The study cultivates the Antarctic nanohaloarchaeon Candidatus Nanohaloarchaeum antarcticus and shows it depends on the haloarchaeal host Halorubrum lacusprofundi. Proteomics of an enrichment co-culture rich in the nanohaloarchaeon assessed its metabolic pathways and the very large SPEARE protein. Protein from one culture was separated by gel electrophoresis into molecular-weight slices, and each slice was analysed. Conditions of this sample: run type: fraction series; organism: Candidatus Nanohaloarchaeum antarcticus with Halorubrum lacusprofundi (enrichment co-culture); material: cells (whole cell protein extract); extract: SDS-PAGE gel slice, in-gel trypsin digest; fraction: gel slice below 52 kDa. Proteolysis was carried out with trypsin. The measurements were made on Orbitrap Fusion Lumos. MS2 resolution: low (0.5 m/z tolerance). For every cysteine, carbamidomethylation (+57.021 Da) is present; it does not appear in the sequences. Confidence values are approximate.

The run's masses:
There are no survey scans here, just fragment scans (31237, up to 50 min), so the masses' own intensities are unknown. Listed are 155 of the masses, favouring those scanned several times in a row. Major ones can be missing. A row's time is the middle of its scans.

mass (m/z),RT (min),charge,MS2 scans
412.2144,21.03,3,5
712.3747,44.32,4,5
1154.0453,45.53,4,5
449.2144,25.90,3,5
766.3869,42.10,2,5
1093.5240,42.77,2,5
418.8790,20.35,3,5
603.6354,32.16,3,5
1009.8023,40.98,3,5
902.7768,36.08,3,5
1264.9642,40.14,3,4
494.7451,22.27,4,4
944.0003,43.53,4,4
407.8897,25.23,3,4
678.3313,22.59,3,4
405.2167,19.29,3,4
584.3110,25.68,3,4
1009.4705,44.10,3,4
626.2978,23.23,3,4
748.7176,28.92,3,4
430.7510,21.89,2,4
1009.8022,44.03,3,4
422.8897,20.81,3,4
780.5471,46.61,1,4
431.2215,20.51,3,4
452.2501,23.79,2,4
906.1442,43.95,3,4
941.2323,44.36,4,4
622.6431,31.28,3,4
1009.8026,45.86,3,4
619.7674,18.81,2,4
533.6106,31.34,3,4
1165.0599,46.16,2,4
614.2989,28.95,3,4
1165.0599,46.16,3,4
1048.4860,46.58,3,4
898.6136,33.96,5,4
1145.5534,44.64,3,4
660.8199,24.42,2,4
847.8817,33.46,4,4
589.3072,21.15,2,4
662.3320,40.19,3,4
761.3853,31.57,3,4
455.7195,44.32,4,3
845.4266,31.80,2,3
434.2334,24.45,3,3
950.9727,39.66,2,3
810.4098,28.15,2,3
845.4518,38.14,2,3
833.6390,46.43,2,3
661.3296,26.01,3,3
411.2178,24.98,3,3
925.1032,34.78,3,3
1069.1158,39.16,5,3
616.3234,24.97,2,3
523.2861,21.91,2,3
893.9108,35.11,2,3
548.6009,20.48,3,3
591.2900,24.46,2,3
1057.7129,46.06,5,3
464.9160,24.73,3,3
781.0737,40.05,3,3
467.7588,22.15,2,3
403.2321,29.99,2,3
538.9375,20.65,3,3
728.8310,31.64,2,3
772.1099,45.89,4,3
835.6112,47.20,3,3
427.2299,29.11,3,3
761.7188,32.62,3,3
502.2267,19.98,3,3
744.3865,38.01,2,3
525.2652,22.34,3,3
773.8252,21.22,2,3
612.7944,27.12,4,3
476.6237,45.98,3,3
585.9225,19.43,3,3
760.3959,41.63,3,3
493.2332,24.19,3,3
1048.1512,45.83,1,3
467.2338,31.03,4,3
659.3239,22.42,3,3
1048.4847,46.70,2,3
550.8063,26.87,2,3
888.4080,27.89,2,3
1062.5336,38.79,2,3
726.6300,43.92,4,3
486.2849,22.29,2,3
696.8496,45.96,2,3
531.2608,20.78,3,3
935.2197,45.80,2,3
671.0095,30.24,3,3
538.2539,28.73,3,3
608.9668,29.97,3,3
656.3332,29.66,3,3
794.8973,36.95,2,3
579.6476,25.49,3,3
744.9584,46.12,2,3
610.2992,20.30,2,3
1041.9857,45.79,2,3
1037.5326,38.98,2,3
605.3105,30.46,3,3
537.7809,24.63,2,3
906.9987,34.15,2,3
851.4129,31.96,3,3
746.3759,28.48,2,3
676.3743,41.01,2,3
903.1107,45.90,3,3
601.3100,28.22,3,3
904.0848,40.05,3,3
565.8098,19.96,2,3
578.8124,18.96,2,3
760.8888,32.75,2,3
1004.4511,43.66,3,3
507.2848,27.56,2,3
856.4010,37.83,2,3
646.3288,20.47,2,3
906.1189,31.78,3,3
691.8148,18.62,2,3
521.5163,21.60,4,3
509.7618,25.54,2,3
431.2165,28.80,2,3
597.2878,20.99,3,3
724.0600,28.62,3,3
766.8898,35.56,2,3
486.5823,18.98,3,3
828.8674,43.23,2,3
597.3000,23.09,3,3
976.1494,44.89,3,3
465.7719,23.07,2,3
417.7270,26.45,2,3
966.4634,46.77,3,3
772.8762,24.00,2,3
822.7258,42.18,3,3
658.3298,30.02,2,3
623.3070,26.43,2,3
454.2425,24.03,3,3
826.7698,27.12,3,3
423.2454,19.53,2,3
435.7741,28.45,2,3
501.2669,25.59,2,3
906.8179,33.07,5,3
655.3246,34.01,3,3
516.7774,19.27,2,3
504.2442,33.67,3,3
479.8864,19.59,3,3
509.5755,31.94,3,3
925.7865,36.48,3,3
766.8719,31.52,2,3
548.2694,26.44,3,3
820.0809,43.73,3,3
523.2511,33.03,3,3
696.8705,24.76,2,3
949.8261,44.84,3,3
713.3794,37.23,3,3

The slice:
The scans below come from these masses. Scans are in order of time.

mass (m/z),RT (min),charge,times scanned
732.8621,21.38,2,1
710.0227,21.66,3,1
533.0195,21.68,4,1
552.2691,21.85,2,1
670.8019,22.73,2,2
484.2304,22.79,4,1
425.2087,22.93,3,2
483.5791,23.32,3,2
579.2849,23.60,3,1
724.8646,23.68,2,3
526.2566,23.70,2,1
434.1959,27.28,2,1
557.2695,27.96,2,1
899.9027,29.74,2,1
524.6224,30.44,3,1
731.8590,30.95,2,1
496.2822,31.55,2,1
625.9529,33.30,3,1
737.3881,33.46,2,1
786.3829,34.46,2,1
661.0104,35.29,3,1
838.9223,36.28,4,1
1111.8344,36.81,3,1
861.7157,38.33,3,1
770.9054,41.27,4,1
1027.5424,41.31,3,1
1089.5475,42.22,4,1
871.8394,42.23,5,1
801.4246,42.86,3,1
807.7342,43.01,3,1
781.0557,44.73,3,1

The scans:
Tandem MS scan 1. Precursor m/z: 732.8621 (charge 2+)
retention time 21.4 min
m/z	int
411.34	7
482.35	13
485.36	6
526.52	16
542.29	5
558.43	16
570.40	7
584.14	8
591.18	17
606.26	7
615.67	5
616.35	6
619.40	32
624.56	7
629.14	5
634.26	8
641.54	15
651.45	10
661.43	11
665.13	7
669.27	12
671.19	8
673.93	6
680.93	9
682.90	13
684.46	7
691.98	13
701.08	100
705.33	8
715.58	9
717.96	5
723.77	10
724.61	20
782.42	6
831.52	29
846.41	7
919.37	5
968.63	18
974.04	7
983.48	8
Best candidate: YADM(ox)HVIHAHVR
Conf.: firm
Assignments:
y3 411.34
y4 482.35
y9(2+) 558.43
a5 606.26
b5-18 616.35
y5 619.40
b5 634.26
y11(2+) 651.45
a6 705.33
p-18(2+) 723.77
y7 831.52
b7 846.41
y8 968.63
b8 983.48

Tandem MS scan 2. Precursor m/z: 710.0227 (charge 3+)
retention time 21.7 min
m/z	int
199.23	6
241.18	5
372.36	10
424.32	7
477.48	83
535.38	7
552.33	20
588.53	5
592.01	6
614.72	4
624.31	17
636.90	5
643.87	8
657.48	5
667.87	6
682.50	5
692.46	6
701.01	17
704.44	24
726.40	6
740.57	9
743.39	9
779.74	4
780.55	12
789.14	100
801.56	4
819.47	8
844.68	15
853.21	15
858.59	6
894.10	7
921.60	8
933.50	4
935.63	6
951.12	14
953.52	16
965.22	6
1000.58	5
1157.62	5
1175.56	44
Best candidate: KASHQPPAEGGDPIPADRER
Conf.: firm
Assignments:
y6(2+) 372.36
b4 424.32
y8(2+) 477.48
b5 552.33
b12(2+) 588.53
y11(2+) 592.01
y17(3+) 614.72
b13(2+) 636.90
y18(3+) 643.87
p-18(3+) 704.44
y6-17 726.40
y14(2+) 740.57
y6 743.39
y15(2+) 789.14
y16(2+) 853.21
y17(2+) 921.60
y8 953.52
y18(2+) 965.22
y19(2+) 1000.58
b12-18 1157.62
b12 1175.56

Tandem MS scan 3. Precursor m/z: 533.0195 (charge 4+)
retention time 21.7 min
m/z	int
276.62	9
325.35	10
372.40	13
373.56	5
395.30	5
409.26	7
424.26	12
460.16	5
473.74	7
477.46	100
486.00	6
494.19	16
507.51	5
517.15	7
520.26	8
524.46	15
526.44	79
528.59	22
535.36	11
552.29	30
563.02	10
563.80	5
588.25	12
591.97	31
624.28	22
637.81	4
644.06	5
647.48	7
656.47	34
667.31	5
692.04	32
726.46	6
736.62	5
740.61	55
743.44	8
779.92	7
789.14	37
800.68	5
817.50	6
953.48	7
Best candidate: KASHQPPAEGGDPIPADRER selected as M+1
Conf.: firm
Assignments:
b5(2+) 276.62
b6(2+) 325.35
y6(2+) 372.40
b8(2+) 409.26
b4 424.26
y3 460.16
b9(2+) 473.74
y8(2+) 477.46
y14(3+) 494.19
a5 524.46
y15(3+) 526.44
p-18(4+) 528.59
b5 552.29
y10(2+) or y16-18(3+) 563.02
b12(2+) 588.25
y11(2+) 591.97
y12-18(2+) 647.48
y12(2+) 656.47
y13(2+) 692.04
y6-17 726.46
y14(2+) 740.61
y6 743.44
y15-18(2+) 779.92
y15(2+) 789.14
b8 817.50
y8 953.48

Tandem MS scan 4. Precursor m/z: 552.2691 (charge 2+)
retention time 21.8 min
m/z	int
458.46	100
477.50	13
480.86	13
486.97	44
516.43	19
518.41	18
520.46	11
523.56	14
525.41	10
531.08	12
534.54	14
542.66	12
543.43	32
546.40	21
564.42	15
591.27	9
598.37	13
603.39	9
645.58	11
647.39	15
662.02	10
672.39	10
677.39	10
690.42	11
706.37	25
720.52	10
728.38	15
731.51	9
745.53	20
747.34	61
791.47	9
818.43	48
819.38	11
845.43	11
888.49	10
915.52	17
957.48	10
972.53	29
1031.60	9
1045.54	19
Best candidate: MGPAGSGHYVK
Conf.: firm
Assignments:
y9(2+) 458.46
y10(2+) 486.97
p-18(2+) 543.43
y4 546.40
y5 603.39
y6-18 672.39
b8-18 677.39
y6 690.42
y7 747.34
y8 818.43
y8+i 819.38
y9 915.52
b10 957.48
y10 972.53

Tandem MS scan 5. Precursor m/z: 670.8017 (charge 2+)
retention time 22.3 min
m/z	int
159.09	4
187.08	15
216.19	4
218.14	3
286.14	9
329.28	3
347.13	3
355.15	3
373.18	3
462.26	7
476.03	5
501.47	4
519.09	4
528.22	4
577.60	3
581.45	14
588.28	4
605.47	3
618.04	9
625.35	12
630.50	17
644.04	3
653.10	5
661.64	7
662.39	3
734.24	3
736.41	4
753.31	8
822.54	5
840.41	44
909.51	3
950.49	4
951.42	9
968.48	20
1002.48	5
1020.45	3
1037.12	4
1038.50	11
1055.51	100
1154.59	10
Best candidate: DAVSQSQYDEAK
Conf.: firm
Assignments:
a2 159.09
b2 187.08
y2 218.14
b3 286.14
y3-18 329.28
y3 347.13
b4-18 355.15
b4 373.18
y4 462.26
y9(2+) 528.22
b6 588.28
y5 625.35
y6-17 736.41
y6 753.31
y7-18 822.54
y7 840.41
y8-18 950.49
y8-17 951.42
y8 968.48
y9-17 1038.50
y9 1055.51
y10 1154.59

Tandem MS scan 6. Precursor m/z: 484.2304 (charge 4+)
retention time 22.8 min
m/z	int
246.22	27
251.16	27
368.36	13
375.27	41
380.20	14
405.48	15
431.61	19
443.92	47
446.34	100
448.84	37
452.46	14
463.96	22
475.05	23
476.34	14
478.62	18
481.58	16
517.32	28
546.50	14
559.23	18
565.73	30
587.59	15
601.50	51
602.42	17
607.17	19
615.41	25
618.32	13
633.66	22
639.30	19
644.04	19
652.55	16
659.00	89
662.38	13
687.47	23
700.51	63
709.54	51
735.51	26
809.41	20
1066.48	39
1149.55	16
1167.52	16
Best candidate: no confident match

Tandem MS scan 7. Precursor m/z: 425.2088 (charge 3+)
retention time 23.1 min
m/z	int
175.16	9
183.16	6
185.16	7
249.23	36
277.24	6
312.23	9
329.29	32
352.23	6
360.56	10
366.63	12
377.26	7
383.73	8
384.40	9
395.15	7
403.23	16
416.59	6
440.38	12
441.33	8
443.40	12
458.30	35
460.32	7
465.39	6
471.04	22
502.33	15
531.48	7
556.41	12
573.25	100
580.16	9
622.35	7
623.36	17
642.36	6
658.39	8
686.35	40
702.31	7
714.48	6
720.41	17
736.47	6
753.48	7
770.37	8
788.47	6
Best candidate: no peptide assigned

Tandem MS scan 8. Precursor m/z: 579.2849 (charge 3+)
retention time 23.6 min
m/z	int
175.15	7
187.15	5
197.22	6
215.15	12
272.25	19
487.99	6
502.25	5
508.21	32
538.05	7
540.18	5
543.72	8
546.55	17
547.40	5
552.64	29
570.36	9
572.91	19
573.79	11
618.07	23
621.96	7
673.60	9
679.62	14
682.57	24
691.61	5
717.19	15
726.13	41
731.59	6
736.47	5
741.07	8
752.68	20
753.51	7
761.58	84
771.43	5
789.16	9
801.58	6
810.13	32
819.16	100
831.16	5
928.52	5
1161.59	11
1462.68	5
Best candidate: VDASEMETSRGELRR
Conf.: firm
Assignments:
y1 175.15
a2 187.15
b2-18 197.22
b2 215.15
y8(2+) 487.99
b5 502.25
y13(3+) 508.21
y14(3+) 546.55
y9(2+) 552.64
y10(2+) 618.07
y11-18(2+) 673.60
y11(2+) 682.57
y12-18(2+) or y12-17(2+) 717.19
y12(2+) 726.13
y13-18(2+) 752.68
y13(2+) 761.58
y14-18(2+) 810.13
y14(2+) 819.16

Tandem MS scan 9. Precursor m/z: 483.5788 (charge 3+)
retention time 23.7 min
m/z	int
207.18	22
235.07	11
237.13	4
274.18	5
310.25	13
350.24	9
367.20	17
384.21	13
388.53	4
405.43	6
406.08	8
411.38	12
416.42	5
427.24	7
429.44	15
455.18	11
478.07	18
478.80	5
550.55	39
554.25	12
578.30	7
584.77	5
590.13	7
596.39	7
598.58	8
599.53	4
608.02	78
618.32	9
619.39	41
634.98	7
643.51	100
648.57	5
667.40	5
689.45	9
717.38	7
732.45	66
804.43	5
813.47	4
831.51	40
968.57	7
Relative to scan 1, this peptide measures about 16.00 Da lighter. Recurring here: that scan's y3, y5, y7 and y8. Moved by the same mass, divided by the ion's charge: scan 1's b5 to 618.32, y9(2+) to 550.55, y11(2+) to 643.51.
Best candidate: YADMHVIHAHVR
Conf.: firm
Assignments:
a2 207.18
b2 235.07
y2 274.18
b3 or b6-18(2+) 350.24
y6(2+) or y9(3+) 367.20
y3 411.38
y7(2+) 416.42
y11(3+) 429.44
y9(2+) 550.55
y10(2+) 608.02
b5 618.32
y5 619.39
y11(2+) 643.51
b6 717.38
y6 732.45
y7 831.51
y8 968.57

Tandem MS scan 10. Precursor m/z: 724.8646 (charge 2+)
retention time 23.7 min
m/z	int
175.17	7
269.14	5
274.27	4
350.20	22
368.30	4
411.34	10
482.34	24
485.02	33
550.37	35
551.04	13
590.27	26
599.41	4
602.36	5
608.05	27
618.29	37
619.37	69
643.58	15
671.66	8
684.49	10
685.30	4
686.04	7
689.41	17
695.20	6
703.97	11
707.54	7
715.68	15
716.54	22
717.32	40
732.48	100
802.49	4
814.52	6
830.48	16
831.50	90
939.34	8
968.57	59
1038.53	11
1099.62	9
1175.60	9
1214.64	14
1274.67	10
The same neutral mass as scan 9, in a different charge state and at about the same time. Recurring here: scan 9's y3, y5, y6, y7, y8, y9(2+), y10(2+) and y11(2+).
Best candidate: YADMHVIHAHVR
Conf.: firm
Assignments:
y1 175.17
y2 274.27
b3 350.20
y3 411.34
y4 482.34
y8(2+) 485.02
y9(2+) 550.37
a5 590.27
y5-17 602.36
y10(2+) 608.05
b5 618.29
y5 619.37
y11(2+) 643.58
a6 689.41
p-18(2+) 715.68
b6 717.32
y6 732.48
a7 802.49
y7-17 814.52
b7 830.48
y7 831.50
y8 968.57
b9 1038.53
y9 1099.62
b10 1175.60
y10 1214.64
b11 1274.67

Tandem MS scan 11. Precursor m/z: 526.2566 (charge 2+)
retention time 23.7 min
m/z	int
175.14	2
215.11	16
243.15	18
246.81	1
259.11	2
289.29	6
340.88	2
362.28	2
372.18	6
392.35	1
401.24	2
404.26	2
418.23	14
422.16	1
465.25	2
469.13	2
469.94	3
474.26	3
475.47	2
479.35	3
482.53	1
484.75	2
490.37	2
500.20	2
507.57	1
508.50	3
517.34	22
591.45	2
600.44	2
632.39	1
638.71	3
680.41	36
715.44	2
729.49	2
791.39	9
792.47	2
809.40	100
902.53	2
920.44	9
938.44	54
Best candidate: IEEYVENR
Conf.: firm
Assignments:
y1 175.14
a2 215.11
b2 243.15
y4(2+) 259.11
y2 289.29
b3 372.18
y3-17 401.24
y3 418.23
y7(2+) 469.94
y4-17 500.20
y5 680.41
y6-18 791.39
y6-18+i 792.47
y6 809.40
y7-18 920.44
y7 938.44

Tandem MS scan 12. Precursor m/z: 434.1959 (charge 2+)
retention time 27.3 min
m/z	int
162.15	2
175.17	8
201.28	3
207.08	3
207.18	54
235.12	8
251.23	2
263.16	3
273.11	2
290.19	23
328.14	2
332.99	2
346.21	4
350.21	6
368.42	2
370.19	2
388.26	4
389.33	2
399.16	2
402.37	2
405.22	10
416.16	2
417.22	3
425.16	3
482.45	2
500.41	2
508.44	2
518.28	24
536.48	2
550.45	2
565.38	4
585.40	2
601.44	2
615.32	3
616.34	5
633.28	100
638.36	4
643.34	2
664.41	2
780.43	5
Best candidate: SFDLDDR
Conf.: firm
Assignments:
y1 175.17
a2 207.18
b2 235.12
y2 290.19
b3 350.21
y3-17 388.26
y3 405.22
p-18(2+) 425.16
y4 518.28
y5-18 615.32
y5-17 616.34
y5 633.28
y6 780.43

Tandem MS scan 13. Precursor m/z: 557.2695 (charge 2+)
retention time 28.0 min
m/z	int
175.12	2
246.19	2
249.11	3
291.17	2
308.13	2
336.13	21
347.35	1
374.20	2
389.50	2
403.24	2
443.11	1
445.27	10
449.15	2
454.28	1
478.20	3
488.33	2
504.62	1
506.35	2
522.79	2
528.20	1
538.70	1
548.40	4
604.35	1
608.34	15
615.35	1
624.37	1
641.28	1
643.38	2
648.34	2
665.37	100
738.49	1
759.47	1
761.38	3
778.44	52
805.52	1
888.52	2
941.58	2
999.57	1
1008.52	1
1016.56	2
Best candidate: DGYLGYAQAR
Conf.: firm
Assignments:
y1 175.12
y2 246.19
b3 336.13
y3 374.20
y4 445.27
a5 478.20
p-18(2+) 548.40
y5 608.34
y6-17 648.34
y6 665.37
y7-17 761.38
y7 778.44
y8 941.58

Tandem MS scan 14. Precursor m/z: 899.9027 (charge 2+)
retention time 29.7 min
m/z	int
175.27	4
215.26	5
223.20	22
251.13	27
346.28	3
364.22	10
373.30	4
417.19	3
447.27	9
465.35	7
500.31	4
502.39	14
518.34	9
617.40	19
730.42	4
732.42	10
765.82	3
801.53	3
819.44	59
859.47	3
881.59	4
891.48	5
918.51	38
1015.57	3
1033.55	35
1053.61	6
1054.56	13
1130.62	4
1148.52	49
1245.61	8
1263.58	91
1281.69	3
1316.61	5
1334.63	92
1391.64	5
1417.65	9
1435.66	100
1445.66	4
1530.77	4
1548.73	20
Best candidate: SYLTADDDVSDDEVVR
Conf.: firm
Assignments:
y1 175.27
a2 223.20
b2 251.13
b3-18 346.28
b3 364.22
y3 373.30
b4-18 447.27
b4 465.35
y4 502.39
b5-18 518.34
y5 617.40
y6 732.42
y14-18(2+) 765.82
y7-18 801.53
y7 819.44
b8 881.59
y8 918.51
y9-18 1015.57
y9 1033.55
y10-18 1130.62
y10 1148.52
y11-18 1245.61
y11 1263.58
y12-18 1316.61
y12 1334.63
y13-18 1417.65
y13 1435.66
y14-18 1530.77
y14 1548.73

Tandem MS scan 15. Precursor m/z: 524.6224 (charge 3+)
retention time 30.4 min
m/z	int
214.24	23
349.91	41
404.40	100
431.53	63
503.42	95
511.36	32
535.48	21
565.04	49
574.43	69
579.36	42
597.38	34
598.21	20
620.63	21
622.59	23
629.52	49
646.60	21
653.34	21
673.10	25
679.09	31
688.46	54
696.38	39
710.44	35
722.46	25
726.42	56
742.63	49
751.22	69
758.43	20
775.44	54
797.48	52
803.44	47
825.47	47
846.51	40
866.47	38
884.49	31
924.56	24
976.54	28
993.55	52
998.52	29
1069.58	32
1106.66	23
Best candidate: AGVTHIFASNAVGSLK
Conf.: firm
Assignments:
y4 404.40
y5 503.42
b11(2+) 535.48
y6 574.43
b6 579.36
y12(2+) 622.59
y13(2+) 673.10
y7 688.46
y14(2+) 722.46
b7 726.42
y15(2+) 751.22
y8-17 758.43
y8 775.44
b8 797.48
y9 846.51
b9 884.49
y10-17 976.54
y10 993.55
b10 998.52
b11 1069.58
y11 1106.66

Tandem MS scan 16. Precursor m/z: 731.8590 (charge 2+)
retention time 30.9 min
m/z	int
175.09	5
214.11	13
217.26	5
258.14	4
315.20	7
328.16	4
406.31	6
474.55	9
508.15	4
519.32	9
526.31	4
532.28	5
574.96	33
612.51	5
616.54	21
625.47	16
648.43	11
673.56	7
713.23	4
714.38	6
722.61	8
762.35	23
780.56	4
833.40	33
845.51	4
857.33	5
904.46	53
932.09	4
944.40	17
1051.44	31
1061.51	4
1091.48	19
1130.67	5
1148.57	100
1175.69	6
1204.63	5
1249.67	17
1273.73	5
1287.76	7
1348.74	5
Best candidate: VNTPFAANELACR
Conf.: firm
Assignments:
y1 175.09
b2 214.11
b3 315.20
y3 406.31
y4 519.32
y9(2+) 526.31
y10(2+) 574.96
y11-18(2+) 616.54
y11(2+) 625.47
y5 648.43
p-18(2+) 722.61
y6 762.35
y7 833.40
y8 904.46
b9 944.40
y9 1051.44
y10-18 1130.67
y10 1148.57
y11 1249.67

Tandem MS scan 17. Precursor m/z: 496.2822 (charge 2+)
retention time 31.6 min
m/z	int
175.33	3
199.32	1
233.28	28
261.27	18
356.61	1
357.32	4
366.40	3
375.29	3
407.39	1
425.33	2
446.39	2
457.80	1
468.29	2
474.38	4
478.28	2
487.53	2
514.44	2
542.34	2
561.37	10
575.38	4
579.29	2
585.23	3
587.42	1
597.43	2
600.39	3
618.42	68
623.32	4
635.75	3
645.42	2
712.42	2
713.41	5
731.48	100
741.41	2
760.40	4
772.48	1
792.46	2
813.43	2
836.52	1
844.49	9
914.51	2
Best candidate: FLIGSVAER
Conf.: firm
Assignments:
y1 175.33
a2 233.28
b2 261.27
y7(2+) 366.40
y3 375.29
y4 474.38
p-18(2+) 487.53
y5 561.37
y6-18 600.39
y6 618.42
y7-18 713.41
y7 731.48
y8 844.49

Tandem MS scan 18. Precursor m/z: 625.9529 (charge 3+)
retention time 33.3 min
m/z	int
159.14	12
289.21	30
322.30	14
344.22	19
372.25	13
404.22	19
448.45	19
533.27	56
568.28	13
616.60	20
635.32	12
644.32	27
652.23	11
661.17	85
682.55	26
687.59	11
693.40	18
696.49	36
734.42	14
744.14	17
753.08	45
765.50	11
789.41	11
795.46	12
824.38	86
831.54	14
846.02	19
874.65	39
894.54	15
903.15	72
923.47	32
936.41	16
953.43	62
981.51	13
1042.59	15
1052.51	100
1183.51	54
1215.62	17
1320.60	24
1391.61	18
Best candidate: AGGWIAHMVEYQEDNR
Conf.: firm
Assignments:
Imm-W 159.14
y2 289.21
a4 344.22
b4 372.25
y3 404.22
y4 533.27
y5-17 644.32
y5 or y10(2+) 661.17
b7 693.40
y11(2+) 696.49
y12(2+) 753.08
y6 824.38
y13(2+) 846.02
y14(2+) 874.65
y15(2+) 903.15
b9 923.47
y7-17 936.41
y7 953.43
y8 or b10 1052.51
y9 1183.51
b11 1215.62
y10 1320.60
y11 1391.61

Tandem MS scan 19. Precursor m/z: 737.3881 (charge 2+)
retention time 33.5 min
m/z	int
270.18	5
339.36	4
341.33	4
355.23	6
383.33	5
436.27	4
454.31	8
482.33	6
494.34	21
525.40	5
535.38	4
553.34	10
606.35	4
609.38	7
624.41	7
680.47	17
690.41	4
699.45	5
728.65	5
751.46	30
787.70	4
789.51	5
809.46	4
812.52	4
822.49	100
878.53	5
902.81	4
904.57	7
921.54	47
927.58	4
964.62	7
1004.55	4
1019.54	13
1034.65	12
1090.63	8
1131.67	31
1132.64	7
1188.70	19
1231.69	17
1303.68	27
Best candidate: AVDGPLVAAADGVYR
Conf.: firm
Assignments:
y4 494.34
a6 525.40
b6-18 535.38
b6 553.34
y5 609.38
a7 624.41
y6 680.47
p-18(2+) 728.65
y7 751.46
y8 822.49
y9-17 904.57
y9 921.54
b12-18 1019.54
y10 1034.65
y11 1131.67
y11+i 1132.64
y12 1188.70
y13 1303.68

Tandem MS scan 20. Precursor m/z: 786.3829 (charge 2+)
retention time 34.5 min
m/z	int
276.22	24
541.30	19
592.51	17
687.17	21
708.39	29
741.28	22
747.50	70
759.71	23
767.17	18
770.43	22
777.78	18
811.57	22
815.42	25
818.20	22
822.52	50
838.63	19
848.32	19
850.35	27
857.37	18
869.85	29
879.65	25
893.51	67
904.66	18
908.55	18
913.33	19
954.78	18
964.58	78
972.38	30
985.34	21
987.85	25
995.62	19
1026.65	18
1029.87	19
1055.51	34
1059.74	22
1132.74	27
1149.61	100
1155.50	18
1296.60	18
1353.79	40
Best candidate: FAGFGQAANYLEQR
Conf.: good
Assignments:
b3 276.22
y5 708.39
p-18(2+) 777.78
y6 822.52
y7 893.51
y8 964.58
y10 1149.61
y11 1296.60
y12 1353.79

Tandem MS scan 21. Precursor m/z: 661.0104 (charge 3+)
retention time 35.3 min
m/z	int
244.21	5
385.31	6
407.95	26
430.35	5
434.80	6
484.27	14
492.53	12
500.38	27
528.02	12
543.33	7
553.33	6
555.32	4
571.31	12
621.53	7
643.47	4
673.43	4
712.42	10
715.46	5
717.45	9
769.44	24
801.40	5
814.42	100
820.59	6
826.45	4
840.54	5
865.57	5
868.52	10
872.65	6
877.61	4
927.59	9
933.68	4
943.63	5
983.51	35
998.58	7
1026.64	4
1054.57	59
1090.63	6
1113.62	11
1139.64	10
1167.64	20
Best candidate: RFPVPDGVDALPGETWPK
Conf.: firm
Assignments:
y2 244.21
b7(2+) 385.31
y7(2+) 407.95
y3 430.35
b8(2+) 434.80
b9(2+) 492.53
b4 500.38
b10(2+) 528.02
b6 712.42
y6 717.45
b7 769.44
y7 814.42
a8 840.54
b8 868.52
y8 927.59
b9 983.51
y9 998.58
b10 1054.57
y10 1113.62
a11 1139.64
b11 1167.64

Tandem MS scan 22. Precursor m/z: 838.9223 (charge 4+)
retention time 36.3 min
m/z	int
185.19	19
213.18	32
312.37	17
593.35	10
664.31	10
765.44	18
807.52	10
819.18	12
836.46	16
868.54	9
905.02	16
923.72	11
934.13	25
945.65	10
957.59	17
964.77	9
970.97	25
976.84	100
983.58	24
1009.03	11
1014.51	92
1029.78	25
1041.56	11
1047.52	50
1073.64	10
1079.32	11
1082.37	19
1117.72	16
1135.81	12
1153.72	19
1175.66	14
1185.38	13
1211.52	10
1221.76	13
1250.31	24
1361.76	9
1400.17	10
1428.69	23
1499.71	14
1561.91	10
Best candidate: VLVLGASGGVGHAAVQIADHAGCEVFATASTEEK selected as M+1
Conf.: firm
Assignments:
a2 185.19
b2 213.18
b3 312.37
y5 593.35
y6 664.31
y7 765.44
y15(2+) 819.18
y8 836.46
y27(3+) 905.02
y28(3+) 934.13
y29(3+) 957.59
y30(3+) 976.84
y9 983.58
y31(3+) 1014.51
y32(3+) or b12 1047.52
y20(2+) 1082.37
y21(2+) 1117.72
b24(2+) 1135.81
b25(2+) 1185.38
y11 1211.52
y23(2+) 1221.76
y24(2+) 1250.31
y28(2+) 1400.17
y13 1428.69
y14 1499.71

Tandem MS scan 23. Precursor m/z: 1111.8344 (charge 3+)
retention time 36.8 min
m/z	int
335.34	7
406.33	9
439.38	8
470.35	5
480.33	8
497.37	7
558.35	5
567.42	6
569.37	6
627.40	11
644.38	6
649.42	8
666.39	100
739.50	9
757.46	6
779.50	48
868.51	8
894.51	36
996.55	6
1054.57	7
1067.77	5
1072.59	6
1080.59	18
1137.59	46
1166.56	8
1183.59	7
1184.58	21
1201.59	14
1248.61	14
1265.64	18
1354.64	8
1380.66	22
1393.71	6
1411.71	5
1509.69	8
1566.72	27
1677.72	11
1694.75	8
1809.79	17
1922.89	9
Best candidate: QGETVELSNNEPILDQGEDQGWDLPYACR
Conf.: firm
Assignments:
y2 335.34
y3 406.33
b5-18 497.37
b6-17 627.40
b6 644.38
y5-17 649.42
y5 666.39
b7-18 739.50
b7 757.46
y6 779.50
y7 894.51
b10-18 1054.57
b10 1072.59
y8 1080.59
y9 1137.59
b11-18 1183.59
b11-17 1184.58
b11 1201.59
y10-17 1248.61
y10 1265.64
y11 1380.66
b13-18 1393.71
b13 1411.71
y12 1509.69
y13 1566.72
y14-17 1677.72
y14 1694.75
y15 1809.79
y16 1922.89

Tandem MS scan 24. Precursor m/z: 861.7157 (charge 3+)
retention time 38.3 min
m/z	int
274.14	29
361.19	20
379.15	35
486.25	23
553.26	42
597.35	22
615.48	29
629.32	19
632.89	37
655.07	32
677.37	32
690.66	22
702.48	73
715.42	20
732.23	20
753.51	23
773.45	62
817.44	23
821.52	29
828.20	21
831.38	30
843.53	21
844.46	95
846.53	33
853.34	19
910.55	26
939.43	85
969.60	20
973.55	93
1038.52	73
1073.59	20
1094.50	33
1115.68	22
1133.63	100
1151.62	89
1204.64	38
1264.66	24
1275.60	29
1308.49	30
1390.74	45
Best candidate: CFAVAEADDDVDAACEAASELVVR
Conf.: firm
Assignments:
y2 274.14
b3-18 361.19
b3 379.15
y4 486.25
y5-18 or b11(2+) 597.35
y5 615.48
y12-18(2+) 629.32
b12(2+) 655.07
b13(2+) 690.66
y6 702.48
y7 773.45
y8 844.46
y9 973.55
b10 1094.50
y10 1133.63
y11 1204.64
y12 1275.60
b12 1308.49
y13 1390.74

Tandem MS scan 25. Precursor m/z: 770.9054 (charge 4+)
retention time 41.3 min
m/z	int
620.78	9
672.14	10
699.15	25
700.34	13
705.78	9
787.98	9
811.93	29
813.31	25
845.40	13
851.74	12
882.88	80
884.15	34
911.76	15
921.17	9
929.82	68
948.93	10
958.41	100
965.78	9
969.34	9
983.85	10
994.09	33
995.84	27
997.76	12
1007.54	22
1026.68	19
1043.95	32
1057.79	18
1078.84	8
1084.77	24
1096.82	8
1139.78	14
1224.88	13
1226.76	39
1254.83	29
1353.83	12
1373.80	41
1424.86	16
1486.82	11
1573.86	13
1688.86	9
Best candidate: LAREDLIALTAGPADSLFSLDYLKDMNK
Conf.: firm
Assignments:
y14(2+) 845.40
b8 882.88
y7 911.76
b9 995.84
y8 1026.68
y19(2+) 1043.95
b10-18 1078.84
b10 1096.82
y9 1139.78
b12 1224.88
y10 1226.76
y11 1373.80
y12 1486.82
y13 1573.86
y14 1688.86

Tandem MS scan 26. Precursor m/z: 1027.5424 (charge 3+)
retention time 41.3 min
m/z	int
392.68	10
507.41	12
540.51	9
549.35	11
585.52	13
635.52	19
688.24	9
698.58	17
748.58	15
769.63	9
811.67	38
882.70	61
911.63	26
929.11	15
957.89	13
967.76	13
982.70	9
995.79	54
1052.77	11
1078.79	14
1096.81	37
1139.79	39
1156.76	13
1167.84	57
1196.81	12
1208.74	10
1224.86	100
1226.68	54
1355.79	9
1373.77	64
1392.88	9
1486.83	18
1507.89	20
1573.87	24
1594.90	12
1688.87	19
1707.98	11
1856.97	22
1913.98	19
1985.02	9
The same neutral mass as scan 25, at another charge and at about the same time. Recurring here: scan 25's b12, y7, y9, y10, y11, y12, y13 and y14.
Best candidate: LAREDLIALTAGPADSLFSLDYLKDMNK
Conf.: good
Assignments:
y4 507.41
b5 585.52
y5 635.52
b14-18(2+) 688.24
b6 698.58
y6 748.58
b7 811.67
b8 882.70
y7 911.63
y16(2+) 929.11
y17(2+) 957.89
a9 967.76
b9 995.79
b10-18 1078.79
b10 1096.81
y9 1139.79
b11 1167.84
a12 1196.81
y10-18 1208.74
b12 1224.86
y10 1226.68
y11-18 1355.79
y11 1373.77
b14 1392.88
y12 1486.83
b15 1507.89
y13 1573.87
b16 1594.90
y14 1688.87
b17 1707.98
y16 1856.97
y17 1913.98
y18 1985.02

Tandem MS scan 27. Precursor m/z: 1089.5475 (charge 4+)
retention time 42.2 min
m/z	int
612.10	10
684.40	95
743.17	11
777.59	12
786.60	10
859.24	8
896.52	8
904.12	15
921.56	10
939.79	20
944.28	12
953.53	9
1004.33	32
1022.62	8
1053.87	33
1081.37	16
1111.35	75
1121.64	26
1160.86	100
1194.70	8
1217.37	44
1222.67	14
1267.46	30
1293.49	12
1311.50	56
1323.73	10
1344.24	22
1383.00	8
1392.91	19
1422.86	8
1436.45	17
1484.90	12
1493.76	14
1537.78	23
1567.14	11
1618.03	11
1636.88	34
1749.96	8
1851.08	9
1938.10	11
Best candidate: PLDPDRVQTVTFDSYSTLVDVEAAEAALAERVPDPEPVSR
Conf.: firm
Assignments:
b11(2+) 612.10
y6 684.40
b13(2+) 743.17
b14(2+) 786.60
y8 896.52
y17(2+) 904.12
b8 921.56
y18(2+) 939.79
y19(2+) 1004.33
b9 1022.62
y20(2+) 1053.87
y21(2+) 1111.35
b10 1121.64
y22(2+) 1160.86
a11 1194.70
y23(2+) 1217.37
b11 1222.67
y24(2+) or y35-18(3+) 1267.46
y25(2+) 1311.50
y37(3+) 1344.24
y26(2+) 1392.91
y27(2+) 1436.45
b13 or y28-18(2+) 1484.90
y28(2+) or b28-18(2+) 1493.76
y29(2+) 1567.14
y30(2+) 1618.03

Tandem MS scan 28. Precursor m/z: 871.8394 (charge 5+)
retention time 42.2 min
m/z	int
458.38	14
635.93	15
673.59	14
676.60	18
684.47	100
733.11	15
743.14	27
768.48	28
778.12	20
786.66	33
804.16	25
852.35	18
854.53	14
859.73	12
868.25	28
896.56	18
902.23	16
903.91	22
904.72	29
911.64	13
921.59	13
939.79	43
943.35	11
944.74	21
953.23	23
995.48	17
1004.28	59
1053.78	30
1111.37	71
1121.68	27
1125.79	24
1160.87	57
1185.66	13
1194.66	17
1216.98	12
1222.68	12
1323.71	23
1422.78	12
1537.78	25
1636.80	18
The same neutral mass as scan 27, at another charge and at about the same time. Recurring here: scan 27's b14(2+), y6, y8, y18(2+), y19(2+), y20(2+), y21(2+) and y22(2+).
Best candidate: PLDPDRVQTVTFDSYSTLVDVEAAEAALAERVPDPEPVSR
Conf.: firm
Assignments:
y4 458.38
y6 684.47
y13(2+) 733.11
b13(2+) 743.14
y14(2+) or y22-18(3+) 768.48
b14(2+) 786.66
y15(2+) 804.16
y8 896.56
b16(2+) 911.64
b8 921.59
y18(2+) 939.79
y9 995.48
y19(2+) 1004.28
y20(2+) 1053.78
y21(2+) 1111.37
b10 1121.68
b20(2+) 1125.79
y22(2+) 1160.87
a11 1194.66
b11 1222.68

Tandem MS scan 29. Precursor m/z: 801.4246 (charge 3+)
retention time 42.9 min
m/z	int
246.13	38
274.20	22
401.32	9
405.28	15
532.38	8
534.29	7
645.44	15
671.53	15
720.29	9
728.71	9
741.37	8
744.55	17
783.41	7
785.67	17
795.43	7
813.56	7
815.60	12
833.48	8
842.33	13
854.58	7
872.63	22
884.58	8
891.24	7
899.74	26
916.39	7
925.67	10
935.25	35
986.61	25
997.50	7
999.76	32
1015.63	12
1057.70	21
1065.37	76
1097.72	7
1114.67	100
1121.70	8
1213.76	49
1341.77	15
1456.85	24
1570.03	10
Best candidate: CLMEADLLDKVGANGAVLMLLR
Conf.: firm
Assignments:
a2 246.13
b2 274.20
y3 401.32
b3 405.28
y4 532.38
b4 534.29
y5 645.44
y13(2+) 671.53
b6 720.29
y6 744.55
y15(2+) 785.67
p-18(3+) 795.43
y7 815.60
b7 833.48
y16(2+) 842.33
y8-18 854.58
y8 872.63
y17(2+) 899.74
y18(2+) 935.25
y9 986.61
y19(2+) 999.76
y10 1057.70
y20(2+) 1065.37
y11-17 1097.72
y11 or b21(2+) 1114.67
y21(2+) 1121.70
y12 1213.76
y13 1341.77
y14 1456.85
y15 1570.03

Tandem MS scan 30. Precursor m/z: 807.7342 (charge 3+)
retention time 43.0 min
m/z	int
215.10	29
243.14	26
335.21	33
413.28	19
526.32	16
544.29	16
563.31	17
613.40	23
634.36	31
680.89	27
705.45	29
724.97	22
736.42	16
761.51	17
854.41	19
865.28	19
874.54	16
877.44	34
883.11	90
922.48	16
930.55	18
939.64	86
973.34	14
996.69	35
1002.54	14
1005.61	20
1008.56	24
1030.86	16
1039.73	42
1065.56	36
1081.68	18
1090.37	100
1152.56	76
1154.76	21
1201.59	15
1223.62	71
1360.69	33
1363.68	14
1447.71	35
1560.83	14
Best candidate: LETSLLGFLSHASGMATAALDCR
Conf.: firm
Assignments:
a2 215.10
b2 243.14
y2 335.21
b4-18 413.28
b5-18 526.32
b5 544.29
y4 563.31
y5 634.36
y13(2+) 680.89
y6 705.45
y16(2+) 854.41
y8 877.44
y17(2+) 883.11
y18(2+) 939.64
y9 1008.56
y20(2+) 1039.73
y10 1065.56
y21(2+) 1090.37
y11 1152.56
y22(2+) 1154.76
y12 1223.62
y13 1360.69
y14 1447.71
y15 1560.83

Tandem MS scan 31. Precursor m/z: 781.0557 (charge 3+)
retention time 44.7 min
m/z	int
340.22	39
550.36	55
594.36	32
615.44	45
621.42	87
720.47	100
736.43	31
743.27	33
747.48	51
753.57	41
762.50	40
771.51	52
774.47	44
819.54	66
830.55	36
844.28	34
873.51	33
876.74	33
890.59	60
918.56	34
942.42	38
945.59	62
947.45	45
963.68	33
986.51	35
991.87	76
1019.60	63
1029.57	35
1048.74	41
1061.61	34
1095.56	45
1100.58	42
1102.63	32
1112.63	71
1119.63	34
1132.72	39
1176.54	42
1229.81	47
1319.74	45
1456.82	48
Best candidate: LTAADFQMSFPLEAVVASGMAGK
Conf.: good
Assignments:
y6 550.36
y13(2+) 615.44
y7 621.42
y8 720.47
b7 747.48
y9 819.54
y10 890.59
y11 1019.60
b10 1112.63
y12 1132.72
y13 1229.81

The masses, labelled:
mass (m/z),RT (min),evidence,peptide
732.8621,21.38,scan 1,YADM(ox)HVIHAHVR
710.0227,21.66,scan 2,KASHQPPAEGGDPIPADRER
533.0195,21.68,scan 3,KASHQPPAEGGDPIPADRER selected as M+1
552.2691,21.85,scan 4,MGPAGSGHYVK
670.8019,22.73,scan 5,DAVSQSQYDEAK
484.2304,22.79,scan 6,not assigned
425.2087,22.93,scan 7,not assigned
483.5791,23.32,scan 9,YADMHVIHAHVR
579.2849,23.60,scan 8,VDASEMETSRGELRR
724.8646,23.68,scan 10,YADMHVIHAHVR
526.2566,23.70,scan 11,IEEYVENR
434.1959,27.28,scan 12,SFDLDDR
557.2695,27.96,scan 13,DGYLGYAQAR
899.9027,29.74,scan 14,SYLTADDDVSDDEVVR
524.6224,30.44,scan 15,AGVTHIFASNAVGSLK
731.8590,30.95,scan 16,VNTPFAANELACR
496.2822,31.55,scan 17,FLIGSVAER
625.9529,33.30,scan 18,AGGWIAHMVEYQEDNR
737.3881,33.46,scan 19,AVDGPLVAAADGVYR
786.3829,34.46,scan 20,FAGFGQAANYLEQR
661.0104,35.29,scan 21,RFPVPDGVDALPGETWPK
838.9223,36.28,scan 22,VLVLGASGGVGHAAVQIADHAGCEVFATASTEEK selected as M+1
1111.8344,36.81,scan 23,QGETVELSNNEPILDQGEDQGWDLPYACR
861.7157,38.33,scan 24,CFAVAEADDDVDAACEAASELVVR
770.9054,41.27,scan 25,LAREDLIALTAGPADSLFSLDYLKDMNK
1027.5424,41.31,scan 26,LAREDLIALTAGPADSLFSLDYLKDMNK
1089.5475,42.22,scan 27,PLDPDRVQTVTFDSYSTLVDVEAAEAALAERVPDPEPVSR
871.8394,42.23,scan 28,PLDPDRVQTVTFDSYSTLVDVEAAEAALAERVPDPEPVSR
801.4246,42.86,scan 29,CLMEADLLDKVGANGAVLMLLR
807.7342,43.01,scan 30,LETSLLGFLSHASGMATAALDCR
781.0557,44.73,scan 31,LTAADFQMSFPLEAVVASGMAGK